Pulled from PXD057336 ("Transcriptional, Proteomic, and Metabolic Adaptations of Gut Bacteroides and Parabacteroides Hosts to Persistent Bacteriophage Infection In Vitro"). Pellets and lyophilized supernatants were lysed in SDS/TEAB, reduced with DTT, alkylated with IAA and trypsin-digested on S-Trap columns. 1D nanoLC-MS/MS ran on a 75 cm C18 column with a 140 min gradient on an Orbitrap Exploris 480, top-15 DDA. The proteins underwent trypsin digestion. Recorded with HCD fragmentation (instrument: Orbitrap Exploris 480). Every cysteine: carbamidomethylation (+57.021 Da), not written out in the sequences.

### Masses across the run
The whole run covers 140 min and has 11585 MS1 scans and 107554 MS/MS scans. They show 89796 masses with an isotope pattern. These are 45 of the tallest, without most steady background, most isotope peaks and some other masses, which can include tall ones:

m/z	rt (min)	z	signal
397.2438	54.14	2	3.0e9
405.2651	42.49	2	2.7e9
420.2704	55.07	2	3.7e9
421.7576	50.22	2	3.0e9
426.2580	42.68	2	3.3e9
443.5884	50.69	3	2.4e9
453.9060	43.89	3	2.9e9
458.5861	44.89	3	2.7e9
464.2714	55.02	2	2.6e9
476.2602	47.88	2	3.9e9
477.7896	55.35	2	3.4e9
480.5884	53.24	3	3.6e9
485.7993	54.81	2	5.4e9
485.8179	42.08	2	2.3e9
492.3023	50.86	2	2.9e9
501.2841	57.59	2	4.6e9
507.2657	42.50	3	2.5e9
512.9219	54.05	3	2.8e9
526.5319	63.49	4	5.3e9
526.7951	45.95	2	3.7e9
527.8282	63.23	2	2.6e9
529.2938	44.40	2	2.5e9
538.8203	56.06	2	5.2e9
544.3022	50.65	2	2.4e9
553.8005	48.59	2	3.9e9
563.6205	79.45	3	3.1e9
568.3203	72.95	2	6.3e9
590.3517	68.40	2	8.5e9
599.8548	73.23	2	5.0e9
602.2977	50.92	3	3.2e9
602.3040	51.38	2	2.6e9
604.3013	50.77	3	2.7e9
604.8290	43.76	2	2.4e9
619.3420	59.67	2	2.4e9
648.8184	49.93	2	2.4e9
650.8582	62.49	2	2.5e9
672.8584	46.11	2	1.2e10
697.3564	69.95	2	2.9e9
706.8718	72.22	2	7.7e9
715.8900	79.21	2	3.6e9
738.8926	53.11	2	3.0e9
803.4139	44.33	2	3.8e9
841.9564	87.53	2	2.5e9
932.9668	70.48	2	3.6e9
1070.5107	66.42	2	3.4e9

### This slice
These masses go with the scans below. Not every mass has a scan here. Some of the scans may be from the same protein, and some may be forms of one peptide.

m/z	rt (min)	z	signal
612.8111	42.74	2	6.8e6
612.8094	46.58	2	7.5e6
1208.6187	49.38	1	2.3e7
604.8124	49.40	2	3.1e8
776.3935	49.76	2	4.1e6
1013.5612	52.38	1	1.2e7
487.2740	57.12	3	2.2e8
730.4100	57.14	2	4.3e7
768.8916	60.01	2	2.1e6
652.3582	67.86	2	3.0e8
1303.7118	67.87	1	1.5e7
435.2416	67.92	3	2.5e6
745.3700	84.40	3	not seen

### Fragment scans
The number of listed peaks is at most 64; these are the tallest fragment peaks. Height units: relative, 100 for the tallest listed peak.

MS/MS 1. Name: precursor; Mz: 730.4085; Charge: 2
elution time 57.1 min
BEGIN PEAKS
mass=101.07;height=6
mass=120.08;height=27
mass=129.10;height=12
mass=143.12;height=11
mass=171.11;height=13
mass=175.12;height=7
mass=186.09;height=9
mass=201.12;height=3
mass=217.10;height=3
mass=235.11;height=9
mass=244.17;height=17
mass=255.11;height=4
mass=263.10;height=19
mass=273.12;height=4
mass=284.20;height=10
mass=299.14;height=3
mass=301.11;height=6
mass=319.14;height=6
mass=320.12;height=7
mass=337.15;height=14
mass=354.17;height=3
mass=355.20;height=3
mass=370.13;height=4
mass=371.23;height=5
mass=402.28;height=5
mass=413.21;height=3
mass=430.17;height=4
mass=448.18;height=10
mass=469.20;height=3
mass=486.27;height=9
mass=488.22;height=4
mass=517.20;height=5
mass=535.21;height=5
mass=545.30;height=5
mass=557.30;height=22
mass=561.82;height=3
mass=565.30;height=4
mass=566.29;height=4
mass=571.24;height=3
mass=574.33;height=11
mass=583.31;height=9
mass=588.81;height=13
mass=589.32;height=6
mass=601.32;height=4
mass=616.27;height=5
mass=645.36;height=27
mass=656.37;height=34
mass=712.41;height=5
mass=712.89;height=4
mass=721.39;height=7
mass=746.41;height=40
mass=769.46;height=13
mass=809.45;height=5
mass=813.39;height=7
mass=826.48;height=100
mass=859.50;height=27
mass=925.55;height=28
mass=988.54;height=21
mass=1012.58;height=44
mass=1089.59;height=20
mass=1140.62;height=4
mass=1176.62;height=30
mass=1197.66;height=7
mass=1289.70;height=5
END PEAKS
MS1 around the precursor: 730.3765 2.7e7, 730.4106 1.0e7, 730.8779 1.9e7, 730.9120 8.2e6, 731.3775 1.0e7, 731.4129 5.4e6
Annotation:
175.12 y1 +R
402.28 y3 +VK
574.33 y5 +GD
645.36 y6 +A
746.41 y7 +T
859.50 y8 +I
988.54 y9 +E
1089.59 y10 +T
545.30 y10^2
1176.62 y11 +S
588.81 y11^2
1289.70 y12 +L
171.11 b2 +GL
284.20 b3 +L
371.23 b4 +S
601.32 b6 +TE
557.30 y5-NH3
143.12 a2
Top hit: GLLSTEITAGDVKR (near certain, 99%)
From: Alpha-galactosidase NEW3 domain-containing protein (DWX27_05230, A0A3E4L158, Bacteroides intestinalis)
Likely co-fragmented peptide: FNGQSVGIVANQPK (2+, m/z 729.88): y2 244.17, b3 319.14, y4 486.27, y6 656.37, y7 769.46, y8 826.48, y9 925.55, y10 1012.58, y12 1197.66

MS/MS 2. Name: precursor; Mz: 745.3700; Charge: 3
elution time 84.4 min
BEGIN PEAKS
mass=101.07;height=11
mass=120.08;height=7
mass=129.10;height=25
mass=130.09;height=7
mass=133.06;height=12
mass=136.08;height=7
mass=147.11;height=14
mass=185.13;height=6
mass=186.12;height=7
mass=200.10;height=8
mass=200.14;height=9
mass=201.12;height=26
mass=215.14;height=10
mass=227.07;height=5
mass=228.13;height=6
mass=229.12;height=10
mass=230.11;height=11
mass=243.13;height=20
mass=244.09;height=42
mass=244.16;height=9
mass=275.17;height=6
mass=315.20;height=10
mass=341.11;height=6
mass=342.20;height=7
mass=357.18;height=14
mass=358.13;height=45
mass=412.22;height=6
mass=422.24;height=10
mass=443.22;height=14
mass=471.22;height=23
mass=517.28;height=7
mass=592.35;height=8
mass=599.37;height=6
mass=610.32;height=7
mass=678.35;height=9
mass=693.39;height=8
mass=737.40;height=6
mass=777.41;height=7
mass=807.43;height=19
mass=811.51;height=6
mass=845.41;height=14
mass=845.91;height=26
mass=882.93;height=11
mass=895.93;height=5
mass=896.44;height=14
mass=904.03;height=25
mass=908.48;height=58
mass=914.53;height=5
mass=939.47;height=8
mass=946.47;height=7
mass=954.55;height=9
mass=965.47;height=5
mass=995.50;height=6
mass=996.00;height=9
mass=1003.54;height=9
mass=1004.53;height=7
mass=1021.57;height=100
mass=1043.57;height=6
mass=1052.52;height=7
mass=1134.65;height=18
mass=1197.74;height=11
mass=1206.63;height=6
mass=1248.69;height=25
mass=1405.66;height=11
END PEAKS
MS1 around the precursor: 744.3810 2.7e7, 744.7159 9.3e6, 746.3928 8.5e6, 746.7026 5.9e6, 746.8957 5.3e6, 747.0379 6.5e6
Annotation:
147.11 y1 +K
315.20 y3 +PA
678.35 y6 +SFE
777.41 y7 +V
1405.66 y12
882.93 y16^2
939.47 y17^2 +L
229.12 b2 +DI
357.18 b3 +Q
895.93 b16^2
129.10 y1-H2O
130.09 y1-NH3
200.14 y2-H2O
908.48 b9-H2O
201.12 a2
101.07 imm Q
120.08 imm F
Top hit: DIQLSSGKPTDWEVSFEPAK (very likely, 90%)
From: Alpha-galactosidase NEW3 domain-containing protein (DWX27_05230, A0A3E4L158, Bacteroides intestinalis)

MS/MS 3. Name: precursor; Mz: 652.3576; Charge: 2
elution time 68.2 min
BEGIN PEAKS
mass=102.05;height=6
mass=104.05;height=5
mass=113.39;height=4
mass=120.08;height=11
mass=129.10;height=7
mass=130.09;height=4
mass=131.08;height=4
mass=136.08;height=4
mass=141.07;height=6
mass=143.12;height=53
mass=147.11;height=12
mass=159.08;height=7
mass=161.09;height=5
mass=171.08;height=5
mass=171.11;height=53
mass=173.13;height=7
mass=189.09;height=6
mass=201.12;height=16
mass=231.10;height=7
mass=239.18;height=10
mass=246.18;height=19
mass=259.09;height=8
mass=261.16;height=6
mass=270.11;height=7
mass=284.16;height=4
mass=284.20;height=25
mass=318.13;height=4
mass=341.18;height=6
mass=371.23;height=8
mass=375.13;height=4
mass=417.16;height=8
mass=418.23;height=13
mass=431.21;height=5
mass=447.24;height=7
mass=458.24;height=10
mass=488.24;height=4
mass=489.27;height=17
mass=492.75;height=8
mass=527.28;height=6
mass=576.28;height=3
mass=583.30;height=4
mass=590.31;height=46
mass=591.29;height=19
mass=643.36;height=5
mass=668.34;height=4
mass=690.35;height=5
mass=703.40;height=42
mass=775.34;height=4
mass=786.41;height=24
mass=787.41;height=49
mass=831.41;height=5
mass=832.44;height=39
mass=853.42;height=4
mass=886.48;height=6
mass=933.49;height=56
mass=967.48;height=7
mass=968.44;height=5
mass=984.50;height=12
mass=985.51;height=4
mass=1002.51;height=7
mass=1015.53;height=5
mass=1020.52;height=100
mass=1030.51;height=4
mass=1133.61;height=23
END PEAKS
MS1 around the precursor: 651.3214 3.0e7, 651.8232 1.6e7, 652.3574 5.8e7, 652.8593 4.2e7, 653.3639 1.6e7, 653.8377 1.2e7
Against scan 1, the neutral mass is about 156.10 Da lighter. Shared peaks include that scan's b2, b3 and b4. Moved by the same mass: scan 1's y3 to 246.18 (y2 here), y5 to 418.23 (y4 here), y6 to 489.27 (y5 here), y7 to 590.31 (y6 here), y8 to 703.40 (y7 here).
Annotation:
147.11 y1 +K
246.18 y2 +V
418.23 y4 +GD
489.27 y5 +A
590.31 y6 +T
703.40 y7 +I
832.44 y8 +E
933.49 y9 +T
1020.52 y10 +S
1133.61 y11 +L
171.11 b2 +GL
284.20 b3 +L
371.23 b4 +S
886.48 b9
129.10 y1-H2O
130.09 y1-NH3
458.24 y9-H2O^2
1002.51 y10-H2O
583.30 b6-H2O
143.12 a2
643.36 precursor-H2O^2
161.09 internal ST-CO
171.08 internal ST-H2O
173.13 internal LS-CO
189.09 internal ST
201.12 internal LS
231.10 internal TE
431.21 internal LSTE
102.05 imm E
Top hit: GLLSTEITAGDVK (near certain, 99%)
From: Alpha-galactosidase NEW3 domain-containing protein (DWX27_05230, A0A3E4L158, Bacteroides intestinalis)
Likely co-fragmented peptide: GTEEVPLEWGGK (2+, m/z 651.32): b2 159.08, y3 261.16, b4 417.16, y4 447.24, y5 576.28, y7 786.41

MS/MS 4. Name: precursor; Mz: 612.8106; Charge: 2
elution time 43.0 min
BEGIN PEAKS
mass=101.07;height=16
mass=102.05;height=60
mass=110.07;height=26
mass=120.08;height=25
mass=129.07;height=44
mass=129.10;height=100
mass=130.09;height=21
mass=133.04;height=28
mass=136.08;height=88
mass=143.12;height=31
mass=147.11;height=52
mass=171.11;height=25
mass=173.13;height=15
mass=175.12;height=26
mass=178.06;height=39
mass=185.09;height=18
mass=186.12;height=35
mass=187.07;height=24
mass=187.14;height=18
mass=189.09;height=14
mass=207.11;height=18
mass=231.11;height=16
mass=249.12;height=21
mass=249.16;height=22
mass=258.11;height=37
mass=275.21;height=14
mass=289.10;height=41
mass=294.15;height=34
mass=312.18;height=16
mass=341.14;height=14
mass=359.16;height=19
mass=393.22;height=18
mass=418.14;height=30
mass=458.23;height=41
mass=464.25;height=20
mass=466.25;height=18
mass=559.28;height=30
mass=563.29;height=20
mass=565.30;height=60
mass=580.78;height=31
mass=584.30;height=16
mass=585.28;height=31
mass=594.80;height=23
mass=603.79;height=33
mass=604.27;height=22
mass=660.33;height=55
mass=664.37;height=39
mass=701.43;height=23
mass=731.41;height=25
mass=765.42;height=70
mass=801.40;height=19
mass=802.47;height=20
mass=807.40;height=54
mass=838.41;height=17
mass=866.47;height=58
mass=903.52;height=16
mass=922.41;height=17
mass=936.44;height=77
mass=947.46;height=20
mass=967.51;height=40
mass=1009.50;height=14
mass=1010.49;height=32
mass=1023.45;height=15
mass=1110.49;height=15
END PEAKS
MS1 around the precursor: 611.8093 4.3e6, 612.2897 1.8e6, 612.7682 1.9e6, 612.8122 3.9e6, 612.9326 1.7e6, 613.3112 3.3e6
Annotation:
147.11 y1 +K
294.15 y2 +M[+15.9949]
393.22 y3 +V
464.25 y4 +A
565.30 y5 +T
664.37 y6 +V
765.42 y7 +T
866.47 y8 +T
967.51 y9 +T
129.07 b2 +AG
258.11 b3 +E
359.16 b4 +T
129.10 y1-H2O
130.09 y1-NH3
903.52 y9-CH4SO
341.14 b4-H2O
101.07 a2
102.05 imm E
Top hit: AGETTTVTAVM[+15.9949]K (near certain, 99%)
From: Alpha-galactosidase NEW3 domain-containing protein (DWX27_05230, A0A3E4L158, Bacteroides intestinalis)
Likely co-fragmented peptide: CQEFTTPEGR (2+, m/z 612.77): y1 175.12, b2 289.10, b3 418.14, y4 458.23, y5 559.28, y6 660.33, y7 807.40, y8 936.44

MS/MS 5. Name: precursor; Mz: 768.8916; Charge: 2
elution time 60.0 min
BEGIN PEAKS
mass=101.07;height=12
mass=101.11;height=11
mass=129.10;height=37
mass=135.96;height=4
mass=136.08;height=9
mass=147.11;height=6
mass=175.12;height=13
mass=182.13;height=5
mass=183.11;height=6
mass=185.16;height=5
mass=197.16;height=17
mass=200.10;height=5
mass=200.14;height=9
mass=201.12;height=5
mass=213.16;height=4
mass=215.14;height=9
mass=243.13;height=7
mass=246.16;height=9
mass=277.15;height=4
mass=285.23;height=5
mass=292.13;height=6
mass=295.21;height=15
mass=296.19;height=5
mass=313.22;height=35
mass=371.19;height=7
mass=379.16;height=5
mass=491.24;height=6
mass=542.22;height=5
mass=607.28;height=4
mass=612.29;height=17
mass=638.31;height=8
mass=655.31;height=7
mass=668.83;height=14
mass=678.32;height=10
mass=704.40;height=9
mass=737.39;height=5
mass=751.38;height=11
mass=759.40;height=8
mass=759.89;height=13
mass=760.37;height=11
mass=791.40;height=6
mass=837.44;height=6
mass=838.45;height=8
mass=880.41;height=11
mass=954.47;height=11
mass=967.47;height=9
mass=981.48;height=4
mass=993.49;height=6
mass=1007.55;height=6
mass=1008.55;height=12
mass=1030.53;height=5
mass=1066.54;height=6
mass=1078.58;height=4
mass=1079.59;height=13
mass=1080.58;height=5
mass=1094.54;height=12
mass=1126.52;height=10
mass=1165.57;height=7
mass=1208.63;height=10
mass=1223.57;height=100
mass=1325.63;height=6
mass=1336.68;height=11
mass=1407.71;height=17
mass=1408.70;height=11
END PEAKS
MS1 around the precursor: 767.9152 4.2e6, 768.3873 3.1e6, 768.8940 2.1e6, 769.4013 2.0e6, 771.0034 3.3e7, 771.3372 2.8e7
Annotation:
175.12 y1 +R
246.16 y2 +A
607.28 y5 +TME
678.32 y6 +A
791.40 y7 +I
954.47 y8 +Y
1126.52 y10 +GD
1223.57 y11 +P
612.29 y11^2
668.83 y12^2 +L
200.14 b2 +KA
313.22 b3 +L
182.13 b2-H2O
183.11 b2-NH3
295.21 b3-H2O
101.11 a1
285.23 a3
759.40 precursor-H2O^2
277.15 internal YI
136.08 imm Y
759.89 precursor-H2O^2 13C
Top hit: KALPGDYIATMEAR as its M+1 isotope (very likely, 90%)
From: Alpha-galactosidase NEW3 domain-containing protein (DWX27_05230, A0A3E4L158, Bacteroides intestinalis)

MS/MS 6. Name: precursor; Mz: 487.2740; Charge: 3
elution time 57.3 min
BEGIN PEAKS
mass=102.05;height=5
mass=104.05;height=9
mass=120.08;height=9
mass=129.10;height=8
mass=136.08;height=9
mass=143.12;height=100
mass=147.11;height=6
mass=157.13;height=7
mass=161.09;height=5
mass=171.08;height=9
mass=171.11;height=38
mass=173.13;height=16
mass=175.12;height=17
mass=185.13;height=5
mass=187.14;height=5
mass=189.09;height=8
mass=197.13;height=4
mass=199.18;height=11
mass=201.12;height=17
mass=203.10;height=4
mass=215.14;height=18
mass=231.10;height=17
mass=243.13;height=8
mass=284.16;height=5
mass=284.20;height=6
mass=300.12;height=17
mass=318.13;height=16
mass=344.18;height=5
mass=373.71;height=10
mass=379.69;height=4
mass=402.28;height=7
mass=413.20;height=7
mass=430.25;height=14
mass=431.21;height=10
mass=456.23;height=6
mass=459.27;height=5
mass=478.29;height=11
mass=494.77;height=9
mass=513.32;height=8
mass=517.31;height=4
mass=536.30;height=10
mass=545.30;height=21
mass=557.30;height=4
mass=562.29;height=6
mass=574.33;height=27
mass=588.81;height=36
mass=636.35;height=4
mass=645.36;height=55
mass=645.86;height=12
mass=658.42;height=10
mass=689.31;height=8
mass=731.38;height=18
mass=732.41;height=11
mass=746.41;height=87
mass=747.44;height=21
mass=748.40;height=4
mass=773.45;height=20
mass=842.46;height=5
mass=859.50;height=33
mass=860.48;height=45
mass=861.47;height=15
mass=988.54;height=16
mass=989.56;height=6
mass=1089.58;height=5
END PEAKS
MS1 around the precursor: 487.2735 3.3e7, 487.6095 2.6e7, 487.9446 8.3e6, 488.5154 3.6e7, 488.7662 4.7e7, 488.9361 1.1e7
Same neutral mass as scan 1, in a different charge state and at about the same time. Shared peaks include scan 1's y5, y6, y7, y8, y9, y10, y10^2 and y11^2.
Annotation:
175.12 y1 +R
402.28 y3 +VK
517.31 y4 +D
574.33 y5 +G
645.36 y6 +A
746.41 y7 +T
373.71 y7^2
859.50 y8 +I
430.25 y8^2
988.54 y9 +E
494.77 y9^2
1089.58 y10 +T
545.30 y10^2
588.81 y11^2 +S
171.11 b2 +GL
284.20 b3 +L
557.30 y5-NH3
536.30 y10-H2O^2
636.35 y12-H2O^2
143.12 a2
161.09 internal ST-CO
171.08 internal ST-H2O
173.13 internal LS-CO
187.14 internal IT-CO
189.09 internal ST
197.13 internal IT-H2O
201.12 internal LS
203.10 internal TE-CO
215.14 internal IT
231.10 internal TE
243.13 internal EI
300.12 internal STE-H2O
318.13 internal STE
344.18 internal TEI
431.21 internal LSTE
102.05 imm E
Top hit: GLLSTEITAGDVKR (near certain, 99%)
From: Alpha-galactosidase NEW3 domain-containing protein (DWX27_05230, A0A3E4L158, Bacteroides intestinalis)

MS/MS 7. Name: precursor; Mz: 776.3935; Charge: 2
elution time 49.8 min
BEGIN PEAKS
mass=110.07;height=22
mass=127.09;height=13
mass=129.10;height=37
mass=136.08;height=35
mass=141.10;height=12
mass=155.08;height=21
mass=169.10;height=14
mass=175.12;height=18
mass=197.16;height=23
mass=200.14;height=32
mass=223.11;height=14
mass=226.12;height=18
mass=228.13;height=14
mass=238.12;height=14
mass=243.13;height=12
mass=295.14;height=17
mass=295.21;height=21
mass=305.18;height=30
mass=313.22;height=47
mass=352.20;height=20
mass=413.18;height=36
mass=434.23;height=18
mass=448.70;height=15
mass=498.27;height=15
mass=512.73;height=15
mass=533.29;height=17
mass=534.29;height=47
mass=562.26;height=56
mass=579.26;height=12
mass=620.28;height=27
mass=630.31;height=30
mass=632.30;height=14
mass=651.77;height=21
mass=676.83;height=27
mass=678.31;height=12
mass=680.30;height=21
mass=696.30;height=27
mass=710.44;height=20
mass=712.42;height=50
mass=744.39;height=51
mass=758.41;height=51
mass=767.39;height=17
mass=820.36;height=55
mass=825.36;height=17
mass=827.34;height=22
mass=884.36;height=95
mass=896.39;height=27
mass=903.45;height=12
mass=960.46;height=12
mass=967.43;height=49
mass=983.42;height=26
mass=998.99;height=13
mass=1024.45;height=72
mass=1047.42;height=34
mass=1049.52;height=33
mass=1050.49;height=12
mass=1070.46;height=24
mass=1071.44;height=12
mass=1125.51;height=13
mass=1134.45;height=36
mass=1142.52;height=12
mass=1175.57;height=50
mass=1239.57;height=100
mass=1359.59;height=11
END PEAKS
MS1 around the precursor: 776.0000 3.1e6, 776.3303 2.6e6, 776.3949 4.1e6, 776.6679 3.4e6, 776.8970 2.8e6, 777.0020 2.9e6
Annotation:
175.12 y1 +R
1142.52 y10
1239.57 y11 +P
620.28 y11^2
676.83 y12^2 +L
200.14 b2 +KA
313.22 b3 +L
1175.57 y11-CH4SO
295.21 b3-H2O
744.39 precursor-CH4SO^2
767.39 precursor-H2O^2
136.08 imm Y
Top hit: KALPGDYIATM[+15.9949]EAR (very likely, 90%)
From: Alpha-galactosidase NEW3 domain-containing protein (DWX27_05230, A0A3E4L158, Bacteroides intestinalis)
Likely co-fragmented peptide: TLHPDNM[+15.9949]AAGPASYGM[+15.9949]TDTMGR (3+, m/z 776.00): b3 352.20, y5 579.26, y6 680.30, y7 827.34, y8 884.36, b8 896.39, b9 967.43, b10 1024.45, y9 1047.42, y10 1134.45

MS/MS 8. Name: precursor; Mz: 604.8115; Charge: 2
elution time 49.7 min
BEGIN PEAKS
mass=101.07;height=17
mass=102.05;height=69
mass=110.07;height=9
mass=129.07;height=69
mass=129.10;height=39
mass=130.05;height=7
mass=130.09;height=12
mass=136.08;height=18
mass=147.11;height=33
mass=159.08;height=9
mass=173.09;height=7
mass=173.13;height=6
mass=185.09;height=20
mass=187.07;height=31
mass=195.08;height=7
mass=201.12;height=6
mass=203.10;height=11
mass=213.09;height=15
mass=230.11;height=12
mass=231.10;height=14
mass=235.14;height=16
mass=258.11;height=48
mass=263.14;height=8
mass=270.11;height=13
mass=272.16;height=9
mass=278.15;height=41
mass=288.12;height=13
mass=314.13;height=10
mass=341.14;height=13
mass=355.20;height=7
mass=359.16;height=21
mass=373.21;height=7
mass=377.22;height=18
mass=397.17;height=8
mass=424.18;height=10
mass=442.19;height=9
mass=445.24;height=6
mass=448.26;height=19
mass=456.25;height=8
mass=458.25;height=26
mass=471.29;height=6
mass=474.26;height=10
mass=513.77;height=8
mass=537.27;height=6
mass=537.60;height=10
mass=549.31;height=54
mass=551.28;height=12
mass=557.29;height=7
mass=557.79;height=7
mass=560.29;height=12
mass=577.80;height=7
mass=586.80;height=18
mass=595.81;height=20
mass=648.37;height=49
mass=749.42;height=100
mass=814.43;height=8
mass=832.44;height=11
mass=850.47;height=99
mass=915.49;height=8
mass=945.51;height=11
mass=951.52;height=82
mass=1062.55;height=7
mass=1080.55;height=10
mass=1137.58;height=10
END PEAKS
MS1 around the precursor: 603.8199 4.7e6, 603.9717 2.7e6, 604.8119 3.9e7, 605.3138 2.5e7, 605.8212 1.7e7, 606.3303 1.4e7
Relative to scan 4, the neutral mass is about 16.00 Da lighter. Shared peaks include scan 4's b2, b3, b4 and y1. Moved by the same mass: that scan's y2 to 278.15, y3 to 377.22, y4 to 448.26, y5 to 549.31, y6 to 648.37.
Annotation:
147.11 y1 +K
278.15 y2 +M
377.22 y3 +V
448.26 y4 +A
549.31 y5 +T
648.37 y6 +V
749.42 y7 +T
850.47 y8 +T
951.52 y9 +T
1080.55 y10 +E
1137.58 y11 +G
129.07 b2 +AG
258.11 b3 +E
359.16 b4 +T
129.10 y1-H2O
130.09 y1-NH3
1062.55 y10-H2O
560.29 y11-H2O^2
341.14 b4-H2O
442.19 b5-H2O
101.07 a2
230.11 a3
595.81 precursor-H2O^2
159.08 internal GE-CO
173.09 internal TA
173.13 internal TV-CO
185.09 internal TT-H2O
187.07 internal GE
201.12 internal TV
203.10 internal TT
213.09 internal ET-H2O
231.10 internal ET
270.11 internal GET-H2O
272.16 internal VTA
288.12 internal GET
373.21 internal TVTA
102.05 imm E
Top hit: AGETTTVTAVMK (near certain, 99%)
From: Alpha-galactosidase NEW3 domain-containing protein (DWX27_05230, A0A3E4L158, Bacteroides intestinalis)

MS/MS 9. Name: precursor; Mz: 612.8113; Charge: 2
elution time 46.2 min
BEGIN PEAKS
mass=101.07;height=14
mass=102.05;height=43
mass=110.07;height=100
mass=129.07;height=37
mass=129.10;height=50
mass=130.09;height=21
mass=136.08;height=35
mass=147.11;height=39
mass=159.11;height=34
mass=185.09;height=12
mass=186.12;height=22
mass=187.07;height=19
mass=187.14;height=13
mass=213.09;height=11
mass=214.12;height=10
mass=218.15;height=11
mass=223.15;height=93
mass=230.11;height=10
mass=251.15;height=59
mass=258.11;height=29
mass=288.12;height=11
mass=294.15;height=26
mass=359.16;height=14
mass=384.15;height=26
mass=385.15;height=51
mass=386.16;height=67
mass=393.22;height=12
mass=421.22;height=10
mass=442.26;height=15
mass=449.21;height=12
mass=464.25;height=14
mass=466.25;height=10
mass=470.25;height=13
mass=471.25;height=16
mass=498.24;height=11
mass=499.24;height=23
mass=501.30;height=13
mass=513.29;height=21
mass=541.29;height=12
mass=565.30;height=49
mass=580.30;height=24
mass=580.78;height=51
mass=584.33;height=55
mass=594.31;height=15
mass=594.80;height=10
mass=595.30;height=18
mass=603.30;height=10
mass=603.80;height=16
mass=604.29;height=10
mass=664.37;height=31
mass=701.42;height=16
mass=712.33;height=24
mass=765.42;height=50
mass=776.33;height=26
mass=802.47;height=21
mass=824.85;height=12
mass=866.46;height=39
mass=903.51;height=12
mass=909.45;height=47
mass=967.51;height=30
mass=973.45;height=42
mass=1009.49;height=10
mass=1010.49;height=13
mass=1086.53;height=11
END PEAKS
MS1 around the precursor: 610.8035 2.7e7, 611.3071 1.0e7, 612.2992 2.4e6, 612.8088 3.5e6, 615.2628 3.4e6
The same precursor as scan 4, but 3 min later. The peaks in common include scan 4's y2, y3, y4, y5, y6, y7, y8 and y9.
Annotation:
147.11 y1 +K
294.15 y2 +M[+15.9949]
393.22 y3 +V
464.25 y4 +A
565.30 y5 +T
664.37 y6 +V
765.42 y7 +T
866.46 y8 +T
967.51 y9 +T
129.07 b2 +AG
258.11 b3 +E
359.16 b4 +T
129.10 y1-H2O
130.09 y1-NH3
501.30 y5-CH4SO
701.42 y7-CH4SO
802.47 y8-CH4SO
903.51 y9-CH4SO
101.07 a2
230.11 a3
603.80 precursor-H2O^2
288.12 internal GET
102.05 imm E
Top hit: AGETTTVTAVM[+15.9949]K (near certain, 99%)
From: Alpha-galactosidase NEW3 domain-containing protein (DWX27_05230, A0A3E4L158, Bacteroides intestinalis)

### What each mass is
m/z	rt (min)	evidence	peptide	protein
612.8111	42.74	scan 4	AGETTTVTAVM[+15.9949]K	Alpha-galactosidase NEW3 domain-containing protein (A0A3E4L158)
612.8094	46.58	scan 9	AGETTTVTAVM[+15.9949]K	Alpha-galactosidase NEW3 domain-containing protein (A0A3E4L158)
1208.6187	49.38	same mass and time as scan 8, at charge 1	AGETTTVTAVMK	Alpha-galactosidase NEW3 domain-containing protein (A0A3E4L158)
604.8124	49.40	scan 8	AGETTTVTAVMK	Alpha-galactosidase NEW3 domain-containing protein (A0A3E4L158)
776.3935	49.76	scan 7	KALPGDYIATM[+15.9949]EAR	Alpha-galactosidase NEW3 domain-containing protein (A0A3E4L158)
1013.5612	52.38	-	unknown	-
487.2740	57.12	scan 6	GLLSTEITAGDVKR	Alpha-galactosidase NEW3 domain-containing protein (A0A3E4L158)
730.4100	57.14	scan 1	GLLSTEITAGDVKR	Alpha-galactosidase NEW3 domain-containing protein (A0A3E4L158)
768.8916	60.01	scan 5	KALPGDYIATMEAR as its M+1 isotope	Alpha-galactosidase NEW3 domain-containing protein (A0A3E4L158)
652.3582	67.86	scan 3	GLLSTEITAGDVK	Alpha-galactosidase NEW3 domain-containing protein (A0A3E4L158)
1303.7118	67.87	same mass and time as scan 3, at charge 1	GLLSTEITAGDVK	Alpha-galactosidase NEW3 domain-containing protein (A0A3E4L158)
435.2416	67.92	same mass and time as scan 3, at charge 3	GLLSTEITAGDVK	Alpha-galactosidase NEW3 domain-containing protein (A0A3E4L158)
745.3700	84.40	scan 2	DIQLSSGKPTDWEVSFEPAK	Alpha-galactosidase NEW3 domain-containing protein (A0A3E4L158)

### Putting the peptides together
- Scans 1, 2, 3, 4, 5, 6, 7, 8 and 9: 5 peptides of Alpha-galactosidase NEW3 domain-containing protein (DWX27_05230, A0A3E4L158, Bacteroides intestinalis). These scans cover residues 256-269, 284-303, 309-320 and 324-337 of its 382 residues.